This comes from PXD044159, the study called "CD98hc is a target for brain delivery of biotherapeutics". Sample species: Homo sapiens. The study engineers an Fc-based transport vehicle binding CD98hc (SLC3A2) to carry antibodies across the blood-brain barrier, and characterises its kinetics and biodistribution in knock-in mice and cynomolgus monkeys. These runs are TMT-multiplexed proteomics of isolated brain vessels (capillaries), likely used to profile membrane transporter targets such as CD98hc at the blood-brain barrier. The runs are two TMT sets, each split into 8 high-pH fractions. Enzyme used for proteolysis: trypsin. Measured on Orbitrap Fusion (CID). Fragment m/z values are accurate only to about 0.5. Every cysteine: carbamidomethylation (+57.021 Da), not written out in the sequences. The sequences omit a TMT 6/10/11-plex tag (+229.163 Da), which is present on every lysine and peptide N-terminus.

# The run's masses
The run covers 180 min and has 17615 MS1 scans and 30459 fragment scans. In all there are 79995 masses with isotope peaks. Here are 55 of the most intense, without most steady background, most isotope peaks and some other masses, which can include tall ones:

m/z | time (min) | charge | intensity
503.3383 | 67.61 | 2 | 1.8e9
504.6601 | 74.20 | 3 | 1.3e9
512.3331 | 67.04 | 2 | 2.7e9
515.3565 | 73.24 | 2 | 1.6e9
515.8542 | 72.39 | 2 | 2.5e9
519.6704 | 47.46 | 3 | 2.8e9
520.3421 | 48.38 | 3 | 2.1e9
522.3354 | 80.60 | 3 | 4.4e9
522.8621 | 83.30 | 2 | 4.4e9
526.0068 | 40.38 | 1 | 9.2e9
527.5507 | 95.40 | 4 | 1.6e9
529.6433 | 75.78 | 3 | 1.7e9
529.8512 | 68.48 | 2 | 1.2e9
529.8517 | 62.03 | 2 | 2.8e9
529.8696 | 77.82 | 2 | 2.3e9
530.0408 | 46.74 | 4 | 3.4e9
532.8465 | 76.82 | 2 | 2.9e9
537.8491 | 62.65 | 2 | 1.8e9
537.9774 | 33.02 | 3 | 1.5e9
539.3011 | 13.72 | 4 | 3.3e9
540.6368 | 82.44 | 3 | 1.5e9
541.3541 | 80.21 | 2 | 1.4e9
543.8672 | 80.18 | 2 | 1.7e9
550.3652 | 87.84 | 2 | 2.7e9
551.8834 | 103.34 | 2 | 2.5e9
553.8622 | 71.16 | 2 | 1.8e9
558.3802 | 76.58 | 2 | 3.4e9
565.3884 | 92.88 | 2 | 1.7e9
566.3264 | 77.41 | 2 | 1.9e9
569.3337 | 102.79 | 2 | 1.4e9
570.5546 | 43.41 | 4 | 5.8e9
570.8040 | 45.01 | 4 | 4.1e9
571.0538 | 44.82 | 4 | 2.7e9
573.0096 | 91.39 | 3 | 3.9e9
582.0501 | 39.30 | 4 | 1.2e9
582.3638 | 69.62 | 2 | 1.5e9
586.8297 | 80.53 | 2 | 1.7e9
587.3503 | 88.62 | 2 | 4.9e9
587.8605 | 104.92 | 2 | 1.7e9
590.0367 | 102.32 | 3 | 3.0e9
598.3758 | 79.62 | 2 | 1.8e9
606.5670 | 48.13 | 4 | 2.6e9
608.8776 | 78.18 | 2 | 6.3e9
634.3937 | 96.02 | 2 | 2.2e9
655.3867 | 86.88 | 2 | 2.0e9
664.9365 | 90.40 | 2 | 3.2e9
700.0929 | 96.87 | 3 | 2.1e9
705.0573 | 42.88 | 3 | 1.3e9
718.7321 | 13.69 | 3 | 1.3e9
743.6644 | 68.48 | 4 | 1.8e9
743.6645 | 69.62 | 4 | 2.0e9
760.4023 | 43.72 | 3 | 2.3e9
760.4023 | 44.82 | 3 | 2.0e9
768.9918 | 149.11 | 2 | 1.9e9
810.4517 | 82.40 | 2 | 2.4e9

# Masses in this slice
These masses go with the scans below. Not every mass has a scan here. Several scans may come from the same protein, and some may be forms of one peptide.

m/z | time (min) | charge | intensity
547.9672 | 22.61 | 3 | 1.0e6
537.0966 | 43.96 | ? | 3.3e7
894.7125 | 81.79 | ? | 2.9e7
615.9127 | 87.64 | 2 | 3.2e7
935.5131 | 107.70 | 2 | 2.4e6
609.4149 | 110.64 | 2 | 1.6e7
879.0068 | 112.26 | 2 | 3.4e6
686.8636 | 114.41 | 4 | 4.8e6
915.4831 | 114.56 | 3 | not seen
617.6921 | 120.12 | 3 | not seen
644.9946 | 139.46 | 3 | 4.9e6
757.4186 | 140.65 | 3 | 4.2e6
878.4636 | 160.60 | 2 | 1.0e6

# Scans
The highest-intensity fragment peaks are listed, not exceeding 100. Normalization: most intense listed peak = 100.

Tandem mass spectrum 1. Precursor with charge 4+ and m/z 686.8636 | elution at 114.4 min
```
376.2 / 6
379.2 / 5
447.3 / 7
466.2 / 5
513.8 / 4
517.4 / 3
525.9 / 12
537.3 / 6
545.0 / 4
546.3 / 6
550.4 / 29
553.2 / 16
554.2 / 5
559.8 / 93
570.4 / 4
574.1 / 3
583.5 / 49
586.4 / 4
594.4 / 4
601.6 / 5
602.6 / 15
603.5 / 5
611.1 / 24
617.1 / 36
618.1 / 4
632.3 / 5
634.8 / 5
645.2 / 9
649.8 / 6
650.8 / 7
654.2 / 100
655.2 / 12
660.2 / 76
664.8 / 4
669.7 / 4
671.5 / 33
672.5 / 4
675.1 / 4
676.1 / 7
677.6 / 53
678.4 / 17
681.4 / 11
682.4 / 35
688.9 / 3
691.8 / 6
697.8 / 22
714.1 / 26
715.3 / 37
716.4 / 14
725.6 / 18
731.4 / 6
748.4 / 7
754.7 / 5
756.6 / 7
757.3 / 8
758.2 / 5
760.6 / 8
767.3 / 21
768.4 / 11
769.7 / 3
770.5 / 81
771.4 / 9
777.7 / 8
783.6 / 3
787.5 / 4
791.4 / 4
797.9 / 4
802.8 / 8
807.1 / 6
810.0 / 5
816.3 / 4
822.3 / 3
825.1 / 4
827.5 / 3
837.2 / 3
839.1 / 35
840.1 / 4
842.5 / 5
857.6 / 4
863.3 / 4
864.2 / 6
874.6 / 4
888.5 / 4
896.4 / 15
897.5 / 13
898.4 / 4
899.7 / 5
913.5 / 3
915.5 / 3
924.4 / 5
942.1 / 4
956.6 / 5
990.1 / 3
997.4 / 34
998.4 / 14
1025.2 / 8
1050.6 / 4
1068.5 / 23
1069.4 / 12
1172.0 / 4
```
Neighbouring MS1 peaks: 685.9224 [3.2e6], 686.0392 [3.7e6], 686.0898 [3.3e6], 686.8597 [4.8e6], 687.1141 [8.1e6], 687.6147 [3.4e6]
Hits:
* GSILDAMRPQQLHATEITSSGFR: 0.99
Assignments: 379.2: y3+, 466.2: y4+, 525.9: y14+++ or y10-H2O++, 553.2: y5+, 554.2: y5+ M+1, 559.8: b13+++, 583.5: b14+++, 617.1: b15+++, 654.2: y6+, 655.2: y6+ M+1, 660.2: y12++ or b16+++, 677.6: y18+++, 682.4: precursor-H2O++++, 697.8: b17+++, 714.1: b11++, 715.3: b5+, 716.4: b5+ M+1, 760.6: b19+++, 767.3: y7+, 770.5: b12++, 839.1: b13++, 896.4: y8+, 997.4: y9+, 998.4: y9+ M+1, 1068.5: y10+, 1069.4: y10+ M+1

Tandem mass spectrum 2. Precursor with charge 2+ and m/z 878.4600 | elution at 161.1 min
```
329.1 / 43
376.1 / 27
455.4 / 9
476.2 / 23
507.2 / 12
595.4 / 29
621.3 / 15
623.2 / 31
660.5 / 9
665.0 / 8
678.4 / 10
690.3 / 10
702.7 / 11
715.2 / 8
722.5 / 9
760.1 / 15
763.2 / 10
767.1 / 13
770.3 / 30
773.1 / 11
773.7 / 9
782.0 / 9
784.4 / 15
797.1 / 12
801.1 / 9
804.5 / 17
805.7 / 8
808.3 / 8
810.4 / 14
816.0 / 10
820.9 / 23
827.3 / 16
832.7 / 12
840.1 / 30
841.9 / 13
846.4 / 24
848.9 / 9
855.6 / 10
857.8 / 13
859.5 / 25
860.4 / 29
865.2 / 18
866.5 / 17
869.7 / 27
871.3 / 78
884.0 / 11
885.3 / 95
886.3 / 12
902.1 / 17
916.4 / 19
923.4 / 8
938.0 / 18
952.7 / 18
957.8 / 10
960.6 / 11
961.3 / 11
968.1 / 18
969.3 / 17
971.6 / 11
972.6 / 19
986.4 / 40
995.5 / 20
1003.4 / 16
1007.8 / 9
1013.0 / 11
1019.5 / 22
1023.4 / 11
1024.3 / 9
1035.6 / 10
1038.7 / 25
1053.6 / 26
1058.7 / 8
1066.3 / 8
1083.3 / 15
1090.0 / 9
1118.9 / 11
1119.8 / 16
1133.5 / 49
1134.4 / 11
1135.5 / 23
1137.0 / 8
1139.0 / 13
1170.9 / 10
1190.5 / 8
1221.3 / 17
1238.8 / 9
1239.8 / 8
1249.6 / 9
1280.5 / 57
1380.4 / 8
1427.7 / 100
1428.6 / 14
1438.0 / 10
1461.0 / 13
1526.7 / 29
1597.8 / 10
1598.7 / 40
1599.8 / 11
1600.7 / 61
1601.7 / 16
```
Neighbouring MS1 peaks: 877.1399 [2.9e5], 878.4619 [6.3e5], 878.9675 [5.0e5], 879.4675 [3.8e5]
Hits:
* VFFFDSYNMK: 0.99
Assignments: 329.1: b1+, 376.1: y1+, 476.2: b2+, 507.2: y2+, 621.3: y3+, 623.2: b3+, 770.3: b4+, 784.4: y4+, 871.3: y5+, 885.3: b5+, 886.3: b5+ M+1, 986.4: y6+, 1133.5: y7+, 1134.4: y7+ M+1, 1135.5: b7+, 1249.6: b8+, 1280.5: y8+, 1427.7: y9+, 1428.6: y9+ M+1

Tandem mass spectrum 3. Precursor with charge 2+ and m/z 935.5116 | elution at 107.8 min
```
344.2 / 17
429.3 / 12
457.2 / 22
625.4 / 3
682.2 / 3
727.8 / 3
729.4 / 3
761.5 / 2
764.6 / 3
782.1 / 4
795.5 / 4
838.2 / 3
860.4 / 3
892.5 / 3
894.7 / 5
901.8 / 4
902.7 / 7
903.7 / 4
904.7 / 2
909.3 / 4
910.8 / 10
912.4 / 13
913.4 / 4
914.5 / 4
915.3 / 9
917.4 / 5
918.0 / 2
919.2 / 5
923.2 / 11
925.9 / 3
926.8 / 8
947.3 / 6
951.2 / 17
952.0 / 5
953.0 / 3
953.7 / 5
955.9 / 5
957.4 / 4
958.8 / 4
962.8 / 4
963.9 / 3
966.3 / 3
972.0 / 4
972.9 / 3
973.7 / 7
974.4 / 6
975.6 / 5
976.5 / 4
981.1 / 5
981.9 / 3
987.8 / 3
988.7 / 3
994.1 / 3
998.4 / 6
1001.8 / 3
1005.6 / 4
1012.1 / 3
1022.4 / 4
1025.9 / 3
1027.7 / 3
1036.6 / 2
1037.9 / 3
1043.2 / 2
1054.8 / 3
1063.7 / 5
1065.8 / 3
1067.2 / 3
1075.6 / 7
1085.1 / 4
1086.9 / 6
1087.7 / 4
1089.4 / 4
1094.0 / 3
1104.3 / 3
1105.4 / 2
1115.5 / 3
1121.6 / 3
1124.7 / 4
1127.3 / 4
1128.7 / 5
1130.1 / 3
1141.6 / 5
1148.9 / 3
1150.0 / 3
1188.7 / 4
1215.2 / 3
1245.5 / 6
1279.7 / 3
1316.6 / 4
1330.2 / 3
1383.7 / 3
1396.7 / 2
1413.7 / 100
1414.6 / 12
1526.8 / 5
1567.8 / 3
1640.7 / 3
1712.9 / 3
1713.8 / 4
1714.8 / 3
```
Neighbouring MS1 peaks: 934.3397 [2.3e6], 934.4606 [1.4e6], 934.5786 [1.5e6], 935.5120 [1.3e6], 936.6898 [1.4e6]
Hits:
* NIPAGLQSMNQALQR: 0.99
Assignments: 344.2: b1+, 429.3: a2+, 457.2: b2+, 625.4: b4+, 729.4: y6+, 795.5: b6+, 860.4: y7+, 1141.6: b9+, 1245.5: y11+, 1316.6: y12+, 1383.7: b11+, 1396.7: y13-NH3+, 1413.7: y13+, 1414.6: y13+ M+1, 1526.8: y14+, 1567.8: b13+

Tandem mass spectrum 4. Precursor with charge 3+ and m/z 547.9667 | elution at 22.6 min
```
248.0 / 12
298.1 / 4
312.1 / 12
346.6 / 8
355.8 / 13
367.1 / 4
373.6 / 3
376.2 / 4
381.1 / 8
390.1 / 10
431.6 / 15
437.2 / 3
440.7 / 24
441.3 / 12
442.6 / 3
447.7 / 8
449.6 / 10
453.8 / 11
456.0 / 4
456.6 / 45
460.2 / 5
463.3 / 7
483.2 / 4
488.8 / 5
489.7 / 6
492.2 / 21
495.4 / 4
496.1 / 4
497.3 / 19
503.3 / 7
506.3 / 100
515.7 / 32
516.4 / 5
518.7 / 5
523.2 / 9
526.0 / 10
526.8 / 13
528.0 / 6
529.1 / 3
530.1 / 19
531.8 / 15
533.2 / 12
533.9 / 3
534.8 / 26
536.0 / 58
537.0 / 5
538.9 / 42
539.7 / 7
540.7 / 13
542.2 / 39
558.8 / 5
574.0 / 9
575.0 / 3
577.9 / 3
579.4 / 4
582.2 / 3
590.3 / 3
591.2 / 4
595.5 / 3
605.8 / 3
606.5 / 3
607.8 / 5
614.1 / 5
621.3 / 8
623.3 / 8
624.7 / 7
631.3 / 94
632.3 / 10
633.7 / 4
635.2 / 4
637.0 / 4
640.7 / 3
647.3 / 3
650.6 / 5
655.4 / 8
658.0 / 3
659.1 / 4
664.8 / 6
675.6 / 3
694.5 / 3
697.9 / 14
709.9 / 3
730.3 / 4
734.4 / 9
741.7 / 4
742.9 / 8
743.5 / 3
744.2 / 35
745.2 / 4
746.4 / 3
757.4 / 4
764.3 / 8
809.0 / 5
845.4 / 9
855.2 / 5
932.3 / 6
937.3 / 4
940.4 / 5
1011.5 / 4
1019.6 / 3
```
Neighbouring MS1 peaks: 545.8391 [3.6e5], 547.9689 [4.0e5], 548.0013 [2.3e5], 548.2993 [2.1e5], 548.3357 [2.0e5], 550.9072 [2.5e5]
Hits:
* HQQSSTLGNSVVR: 0.99
Assignments: 248.0: b2++, 312.1: b3++, 355.8: b4++, 440.7: b6-H2O++, 449.6: b6++, 460.2: y4+, 495.4: b2+, 497.3: b7-H2O++, 506.3: b7++, 526.0: b8-H2O++, 534.8: b8++, 542.2: precursor-H2O+++, 623.3: b3+, 631.3: y6+, 632.3: y6+ M+1, 734.4: b12++, 744.2: y7+, 745.2: y7+ M+1, 845.4: y8+, 1011.5: b7+, 1019.6: y10+

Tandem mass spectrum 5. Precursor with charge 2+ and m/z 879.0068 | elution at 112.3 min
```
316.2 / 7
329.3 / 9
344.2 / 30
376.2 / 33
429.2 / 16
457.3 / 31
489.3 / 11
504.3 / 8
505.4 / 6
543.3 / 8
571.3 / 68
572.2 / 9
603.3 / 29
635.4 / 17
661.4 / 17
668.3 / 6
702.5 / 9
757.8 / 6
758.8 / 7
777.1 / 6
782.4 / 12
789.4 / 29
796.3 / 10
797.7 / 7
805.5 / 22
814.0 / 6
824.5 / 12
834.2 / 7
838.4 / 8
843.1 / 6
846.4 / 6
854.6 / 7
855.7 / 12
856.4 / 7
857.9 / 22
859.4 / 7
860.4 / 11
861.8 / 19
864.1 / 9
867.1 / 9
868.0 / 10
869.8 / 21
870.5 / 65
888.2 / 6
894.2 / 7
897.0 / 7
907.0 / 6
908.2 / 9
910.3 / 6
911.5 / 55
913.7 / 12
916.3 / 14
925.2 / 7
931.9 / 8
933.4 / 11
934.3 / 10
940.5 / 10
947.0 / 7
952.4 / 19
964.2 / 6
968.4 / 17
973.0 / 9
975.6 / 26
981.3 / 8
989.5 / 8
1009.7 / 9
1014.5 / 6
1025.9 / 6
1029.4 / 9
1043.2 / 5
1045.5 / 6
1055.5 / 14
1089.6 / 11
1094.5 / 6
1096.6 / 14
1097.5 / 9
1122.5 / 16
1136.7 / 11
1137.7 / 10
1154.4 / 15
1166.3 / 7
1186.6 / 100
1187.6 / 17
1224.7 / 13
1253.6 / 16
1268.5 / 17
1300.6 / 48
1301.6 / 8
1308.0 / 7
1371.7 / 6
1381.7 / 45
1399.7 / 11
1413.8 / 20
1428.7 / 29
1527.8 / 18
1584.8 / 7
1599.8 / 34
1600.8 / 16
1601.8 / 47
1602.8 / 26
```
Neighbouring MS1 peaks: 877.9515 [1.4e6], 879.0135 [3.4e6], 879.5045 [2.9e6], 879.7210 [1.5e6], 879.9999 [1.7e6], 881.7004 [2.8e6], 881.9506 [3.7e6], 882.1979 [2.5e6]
Hits:
* NINPNWSVNIK: 0.99
Assignments: 316.2: a1+, 344.2: b1+, 376.2: y1+, 429.2: a2+, 457.3: b2+, 489.3: y2+, 543.3: a3+, 571.3: b3+, 572.2: b3+ M+1, 603.3: y3+, 668.3: b4+, 702.5: y4+, 782.4: b5+, 789.4: y5+, 869.8: precursor-H2O++, 940.5: a6+, 968.4: b6+, 975.6: y6+, 1055.5: b7+, 1089.6: y7+, 1154.4: b8+, 1186.6: y8+, 1187.6: y8+ M+1, 1268.5: b9+, 1300.6: y9+, 1301.6: y9+ M+1, 1381.7: b10+, 1413.8: y10+

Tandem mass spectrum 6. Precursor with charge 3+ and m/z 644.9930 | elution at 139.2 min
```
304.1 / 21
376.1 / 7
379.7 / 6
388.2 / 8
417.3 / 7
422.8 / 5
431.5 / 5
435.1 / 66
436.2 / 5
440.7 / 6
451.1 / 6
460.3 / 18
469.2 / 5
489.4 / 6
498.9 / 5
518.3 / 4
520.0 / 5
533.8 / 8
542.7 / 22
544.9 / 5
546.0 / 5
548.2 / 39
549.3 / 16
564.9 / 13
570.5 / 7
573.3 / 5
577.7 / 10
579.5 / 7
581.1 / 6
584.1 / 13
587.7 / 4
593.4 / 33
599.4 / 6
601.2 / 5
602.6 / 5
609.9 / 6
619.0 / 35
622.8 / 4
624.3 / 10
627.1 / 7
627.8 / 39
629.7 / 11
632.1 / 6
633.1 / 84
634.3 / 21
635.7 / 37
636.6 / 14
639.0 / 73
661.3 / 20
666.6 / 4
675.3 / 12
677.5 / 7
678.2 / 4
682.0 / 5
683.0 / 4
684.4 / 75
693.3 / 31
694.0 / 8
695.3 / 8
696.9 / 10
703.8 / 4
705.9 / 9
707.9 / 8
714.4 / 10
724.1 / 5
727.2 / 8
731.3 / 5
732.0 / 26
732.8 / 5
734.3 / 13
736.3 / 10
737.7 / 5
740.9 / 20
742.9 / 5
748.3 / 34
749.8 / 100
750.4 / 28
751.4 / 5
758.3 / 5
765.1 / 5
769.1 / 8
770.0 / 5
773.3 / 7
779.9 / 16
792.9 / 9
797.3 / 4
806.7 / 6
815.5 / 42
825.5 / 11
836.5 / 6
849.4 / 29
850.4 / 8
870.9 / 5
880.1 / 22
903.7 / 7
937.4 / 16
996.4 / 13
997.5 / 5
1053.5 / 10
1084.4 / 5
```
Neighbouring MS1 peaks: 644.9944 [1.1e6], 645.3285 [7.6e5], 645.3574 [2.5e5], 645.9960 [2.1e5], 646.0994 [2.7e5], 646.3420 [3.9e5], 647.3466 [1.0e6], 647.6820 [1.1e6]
Hits:
* SFGGGTGSGFTSLLMER: 0.99
Assignments: 304.1: y2+, 435.1: y3+, 440.7: b8++, 460.3: b9-H2O++, 542.7: b10++, 548.2: y4+, 549.3: y4+ M+1, 593.4: b11++, 627.8: b12-H2O++, 639.0: precursor-H2O+++, 661.3: y5+, 678.2: y13++, 684.4: b13-H2O++, 693.3: b13++, 731.3: y6-NH3+, 736.3: b6+, 740.9: b14-H2O++, 748.3: y6+, 749.8: b14++, 815.5: b15++, 849.4: y7+, 850.4: y7+ M+1, 880.1: b16++, 937.4: b9+, 996.4: y8+, 997.5: y8+ M+1, 1053.5: y9+, 1084.4: b10+

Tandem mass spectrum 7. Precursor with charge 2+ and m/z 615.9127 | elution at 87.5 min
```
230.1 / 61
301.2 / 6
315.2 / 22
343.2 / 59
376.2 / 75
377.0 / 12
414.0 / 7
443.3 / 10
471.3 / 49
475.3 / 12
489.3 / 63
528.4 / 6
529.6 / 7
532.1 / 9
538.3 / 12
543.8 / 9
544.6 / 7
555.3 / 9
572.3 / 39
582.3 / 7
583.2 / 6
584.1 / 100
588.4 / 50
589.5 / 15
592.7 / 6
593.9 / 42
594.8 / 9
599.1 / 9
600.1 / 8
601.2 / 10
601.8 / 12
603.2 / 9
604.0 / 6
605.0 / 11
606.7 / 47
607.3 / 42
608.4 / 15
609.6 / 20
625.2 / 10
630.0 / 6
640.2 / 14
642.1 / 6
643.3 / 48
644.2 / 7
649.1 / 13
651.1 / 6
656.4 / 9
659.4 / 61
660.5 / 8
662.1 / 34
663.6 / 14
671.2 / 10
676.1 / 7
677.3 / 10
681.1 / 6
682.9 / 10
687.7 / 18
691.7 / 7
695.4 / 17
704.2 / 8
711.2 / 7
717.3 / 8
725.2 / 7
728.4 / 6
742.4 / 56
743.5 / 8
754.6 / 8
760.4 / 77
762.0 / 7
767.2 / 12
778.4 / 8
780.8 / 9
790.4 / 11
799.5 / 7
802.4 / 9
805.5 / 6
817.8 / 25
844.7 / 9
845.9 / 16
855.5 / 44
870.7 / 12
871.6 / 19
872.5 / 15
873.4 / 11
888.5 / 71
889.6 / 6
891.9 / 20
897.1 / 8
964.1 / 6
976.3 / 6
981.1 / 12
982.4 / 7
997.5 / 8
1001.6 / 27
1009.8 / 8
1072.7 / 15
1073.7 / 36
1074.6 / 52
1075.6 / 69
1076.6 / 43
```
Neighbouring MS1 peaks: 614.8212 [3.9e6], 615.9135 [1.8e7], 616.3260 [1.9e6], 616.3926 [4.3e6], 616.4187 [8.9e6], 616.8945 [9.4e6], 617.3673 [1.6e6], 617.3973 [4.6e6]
Hits:
* LQTAVLK: 0.99
Assignments: 315.2: a1+, 343.2: b1+, 376.2: y1+, 377.0: y1+ M+1, 443.3: a2+, 471.3: b2+, 489.3: y2+, 555.3: b3-NH3+, 572.3: b3+, 588.4: y3+, 589.5: y3+ M+1, 606.7: precursor-H2O++, 643.3: b4+, 644.2: b4+ M+1, 659.4: y4+, 660.5: y4+ M+1, 742.4: b5+, 760.4: y5+, 855.5: b6+, 888.5: y6+, 889.6: y6+ M+1

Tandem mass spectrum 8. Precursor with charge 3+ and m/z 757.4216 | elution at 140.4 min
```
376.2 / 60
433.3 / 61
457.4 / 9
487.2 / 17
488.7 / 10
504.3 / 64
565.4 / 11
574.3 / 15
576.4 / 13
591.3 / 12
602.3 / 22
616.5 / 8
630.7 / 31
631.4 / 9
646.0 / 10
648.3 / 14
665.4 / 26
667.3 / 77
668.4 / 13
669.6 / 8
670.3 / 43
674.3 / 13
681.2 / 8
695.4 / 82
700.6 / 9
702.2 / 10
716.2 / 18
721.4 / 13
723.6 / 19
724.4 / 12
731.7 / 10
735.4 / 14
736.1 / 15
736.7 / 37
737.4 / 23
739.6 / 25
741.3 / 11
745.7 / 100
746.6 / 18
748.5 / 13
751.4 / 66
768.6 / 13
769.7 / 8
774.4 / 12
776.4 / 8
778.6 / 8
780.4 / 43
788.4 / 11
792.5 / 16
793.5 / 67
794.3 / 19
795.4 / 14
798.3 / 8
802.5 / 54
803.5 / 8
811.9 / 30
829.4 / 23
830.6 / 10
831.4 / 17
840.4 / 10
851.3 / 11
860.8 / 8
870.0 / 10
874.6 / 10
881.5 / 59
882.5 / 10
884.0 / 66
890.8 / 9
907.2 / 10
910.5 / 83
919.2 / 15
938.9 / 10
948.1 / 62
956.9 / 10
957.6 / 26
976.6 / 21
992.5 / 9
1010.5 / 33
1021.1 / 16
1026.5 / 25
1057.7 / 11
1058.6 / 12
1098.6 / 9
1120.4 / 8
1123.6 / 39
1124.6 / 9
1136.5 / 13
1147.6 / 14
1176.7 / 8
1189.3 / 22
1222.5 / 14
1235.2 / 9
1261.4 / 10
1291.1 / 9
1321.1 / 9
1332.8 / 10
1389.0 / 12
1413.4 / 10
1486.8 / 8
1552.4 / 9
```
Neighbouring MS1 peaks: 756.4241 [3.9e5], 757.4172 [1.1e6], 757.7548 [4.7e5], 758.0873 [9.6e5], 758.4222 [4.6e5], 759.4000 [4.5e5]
Hits:
* CIGGVIFFHETLYQK: 0.99
Assignments: 376.2: y1+, 487.2: y2-NH3+, 488.7: b7++, 504.3: y2+, 574.3: y7++, 630.7: b9++, 648.3: y8++, 667.3: y3+, 668.4: y3+ M+1, 695.4: b10++, 721.4: y9++, 745.7: b11++, 751.4: precursor-H2O+++, 780.4: y4+, 793.5: b12-H2O++, 802.5: b12++, 829.4: b6+, 830.6: b6+ M+1, 881.5: y5+, 882.5: y5+ M+1, 884.0: b13++, 948.1: b14++, 976.6: b7+, 992.5: y6-H2O+, 1010.5: y6+, 1123.6: b8+, 1124.6: b8+ M+1, 1147.6: y7+

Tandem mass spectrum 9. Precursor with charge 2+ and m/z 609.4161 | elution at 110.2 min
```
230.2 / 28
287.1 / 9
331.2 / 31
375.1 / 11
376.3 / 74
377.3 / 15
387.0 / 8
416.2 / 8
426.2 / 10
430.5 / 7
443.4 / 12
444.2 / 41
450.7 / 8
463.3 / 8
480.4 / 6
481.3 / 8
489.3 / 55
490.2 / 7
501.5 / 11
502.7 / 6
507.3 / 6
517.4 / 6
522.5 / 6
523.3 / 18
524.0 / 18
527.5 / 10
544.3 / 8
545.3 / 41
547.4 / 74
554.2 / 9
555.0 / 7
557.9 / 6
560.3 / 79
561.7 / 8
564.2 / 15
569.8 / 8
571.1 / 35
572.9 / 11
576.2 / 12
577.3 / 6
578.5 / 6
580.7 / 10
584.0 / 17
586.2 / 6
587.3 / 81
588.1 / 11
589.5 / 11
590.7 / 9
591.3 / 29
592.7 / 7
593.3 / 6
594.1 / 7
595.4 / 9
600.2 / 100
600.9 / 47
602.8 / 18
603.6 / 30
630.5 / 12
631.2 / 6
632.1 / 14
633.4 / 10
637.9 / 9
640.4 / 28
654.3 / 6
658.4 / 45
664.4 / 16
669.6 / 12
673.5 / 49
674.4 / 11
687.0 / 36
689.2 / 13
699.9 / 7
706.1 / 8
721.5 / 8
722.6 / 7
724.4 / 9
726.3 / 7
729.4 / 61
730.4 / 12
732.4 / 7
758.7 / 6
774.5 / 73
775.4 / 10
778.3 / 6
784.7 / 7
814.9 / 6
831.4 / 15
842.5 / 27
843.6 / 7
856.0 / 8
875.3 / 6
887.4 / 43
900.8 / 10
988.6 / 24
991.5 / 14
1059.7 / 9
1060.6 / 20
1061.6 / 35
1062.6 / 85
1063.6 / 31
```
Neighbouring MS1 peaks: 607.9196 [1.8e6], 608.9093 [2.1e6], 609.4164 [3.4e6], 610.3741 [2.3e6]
Hits:
* TITIALK: 0.90
* TLTLAIK: 0.05
Assignments, assuming the first: 331.2: b1+, 376.3: y1+, 377.3: y1+ M+1, 416.2: a2+, 426.2: b2-H2O+, 444.2: b2+, 489.3: y2+, 490.2: y2+ M+1, 517.4: a3+, 545.3: b3+, 560.3: y3+, 600.2: precursor-H2O++, 640.4: b4-H2O+, 658.4: b4+, 673.5: y4+, 674.4: y4+ M+1, 729.4: b5+, 730.4: b5+ M+1, 774.5: y5+, 775.4: y5+ M+1, 842.5: b6+, 843.6: b6+ M+1, 887.4: y6+

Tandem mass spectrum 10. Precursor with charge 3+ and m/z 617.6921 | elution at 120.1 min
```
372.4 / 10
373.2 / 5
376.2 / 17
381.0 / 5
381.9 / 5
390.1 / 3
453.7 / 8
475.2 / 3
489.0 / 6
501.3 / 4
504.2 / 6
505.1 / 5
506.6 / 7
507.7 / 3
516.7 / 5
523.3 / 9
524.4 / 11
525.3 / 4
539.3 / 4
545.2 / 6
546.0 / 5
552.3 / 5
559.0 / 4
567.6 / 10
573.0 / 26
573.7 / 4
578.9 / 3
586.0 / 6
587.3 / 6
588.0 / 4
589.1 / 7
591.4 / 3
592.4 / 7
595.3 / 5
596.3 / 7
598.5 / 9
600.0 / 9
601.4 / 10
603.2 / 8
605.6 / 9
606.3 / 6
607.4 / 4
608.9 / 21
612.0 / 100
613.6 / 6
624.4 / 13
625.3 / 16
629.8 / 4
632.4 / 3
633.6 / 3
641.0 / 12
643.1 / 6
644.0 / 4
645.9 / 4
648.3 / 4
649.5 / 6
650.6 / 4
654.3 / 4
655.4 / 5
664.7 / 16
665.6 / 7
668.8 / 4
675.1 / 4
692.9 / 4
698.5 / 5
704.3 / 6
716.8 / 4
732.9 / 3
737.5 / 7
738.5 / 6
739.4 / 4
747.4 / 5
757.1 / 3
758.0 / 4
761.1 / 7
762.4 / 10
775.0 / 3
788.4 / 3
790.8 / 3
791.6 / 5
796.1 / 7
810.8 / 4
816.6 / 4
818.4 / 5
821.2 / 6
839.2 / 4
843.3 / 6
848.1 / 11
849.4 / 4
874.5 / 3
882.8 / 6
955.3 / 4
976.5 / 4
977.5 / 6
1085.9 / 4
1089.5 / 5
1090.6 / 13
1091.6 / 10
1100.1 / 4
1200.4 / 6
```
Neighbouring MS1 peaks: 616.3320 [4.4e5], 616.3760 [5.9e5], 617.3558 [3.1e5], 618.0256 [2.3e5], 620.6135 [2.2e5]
Hits:
* GLTFQEAIHTFK isolated at M+1: 0.99
Assignments: 372.4: a2+ or y4-H2O++, 376.2: y1+, 501.3: b3+, 523.3: y2+, 624.4: y3+, 648.3: b4+, 664.7: b10++, 874.5: y5+, 976.5: b7+, 1089.5: b8+

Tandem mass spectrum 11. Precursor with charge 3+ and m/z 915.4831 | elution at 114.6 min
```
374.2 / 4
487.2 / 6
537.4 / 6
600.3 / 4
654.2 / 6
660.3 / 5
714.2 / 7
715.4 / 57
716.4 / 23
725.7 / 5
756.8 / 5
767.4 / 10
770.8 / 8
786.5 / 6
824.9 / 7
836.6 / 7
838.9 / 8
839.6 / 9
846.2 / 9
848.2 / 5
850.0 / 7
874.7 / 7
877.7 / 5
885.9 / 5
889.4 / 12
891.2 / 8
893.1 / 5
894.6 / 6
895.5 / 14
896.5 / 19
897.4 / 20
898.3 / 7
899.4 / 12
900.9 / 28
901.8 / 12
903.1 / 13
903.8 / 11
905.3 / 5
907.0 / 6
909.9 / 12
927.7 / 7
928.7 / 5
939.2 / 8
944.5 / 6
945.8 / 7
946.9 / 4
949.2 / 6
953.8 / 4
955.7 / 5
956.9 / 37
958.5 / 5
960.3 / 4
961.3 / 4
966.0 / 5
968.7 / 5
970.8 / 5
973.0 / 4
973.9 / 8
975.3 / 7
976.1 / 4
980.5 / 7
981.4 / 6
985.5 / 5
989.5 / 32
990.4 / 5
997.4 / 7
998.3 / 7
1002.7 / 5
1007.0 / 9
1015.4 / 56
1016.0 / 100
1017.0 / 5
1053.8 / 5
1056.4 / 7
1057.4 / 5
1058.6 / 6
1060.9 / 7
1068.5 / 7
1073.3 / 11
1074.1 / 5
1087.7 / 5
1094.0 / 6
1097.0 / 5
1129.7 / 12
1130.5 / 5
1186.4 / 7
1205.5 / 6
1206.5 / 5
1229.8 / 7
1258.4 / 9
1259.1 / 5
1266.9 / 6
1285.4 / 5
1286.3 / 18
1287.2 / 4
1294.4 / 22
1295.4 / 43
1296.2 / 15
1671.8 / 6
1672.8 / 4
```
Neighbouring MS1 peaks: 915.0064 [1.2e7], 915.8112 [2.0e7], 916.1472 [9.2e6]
Same neutral mass as scan 1, at another charge and at about the same time. Recurring here: that scan's b5+, b12++, b13++, y6+, y7+, y8+, y9+ and y10+.
Hits:
* GSILDAMRPQQLHATEITSSGFR: 0.99
Assignments: 374.2: b2+, 487.2: b3+, 600.3: b4+, 654.2: y6+, 715.4: b5+, 716.4: b5+ M+1, 767.4: y7+, 770.8: b12++, 786.5: b6+, 836.6: y15++, 838.9: b13++, 896.5: y8+, 899.4: b7-H2O+, 909.9: precursor-H2O+++, 989.5: b16++, 997.4: y9+, 1007.0: y18-NH3++ or y18-H2O++, 1016.0: y18++, 1068.5: y10+, 1073.3: y19++ or b8+, 1129.7: y20++, 1205.5: y11+, 1206.5: y11+ M+1, 1229.8: y22++, 1671.8: y15+, 1672.8: y15+ M+1

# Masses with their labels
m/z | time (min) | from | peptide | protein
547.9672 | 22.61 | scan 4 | HQQSSTLGNSVVR | DOCK9
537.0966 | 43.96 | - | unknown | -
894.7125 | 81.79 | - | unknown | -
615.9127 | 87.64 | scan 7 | LQTAVLK | CALD1
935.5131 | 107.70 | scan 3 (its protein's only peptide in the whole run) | NIPAGLQSMNQALQR | RABL6 (rests on one peptide)
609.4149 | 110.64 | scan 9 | TITIALK | SYNJ1 (or a close relative)
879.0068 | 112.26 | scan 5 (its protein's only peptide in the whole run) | NINPNWSVNIK | DCLK2 (rests on one peptide)
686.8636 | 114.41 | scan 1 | GSILDAMRPQQLHATEITSSGFR | VWA1
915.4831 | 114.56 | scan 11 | GSILDAMRPQQLHATEITSSGFR | VWA1
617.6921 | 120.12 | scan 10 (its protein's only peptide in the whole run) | GLTFQEAIHTFK isolated at M+1 | PDZD2 (rests on one peptide)
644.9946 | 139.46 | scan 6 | SFGGGTGSGFTSLLMER | TUBA1A (or a close relative)
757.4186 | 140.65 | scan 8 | CIGGVIFFHETLYQK | ALDOC
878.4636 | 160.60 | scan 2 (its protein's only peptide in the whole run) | VFFFDSYNMK | ADGRL4 (rests on one peptide)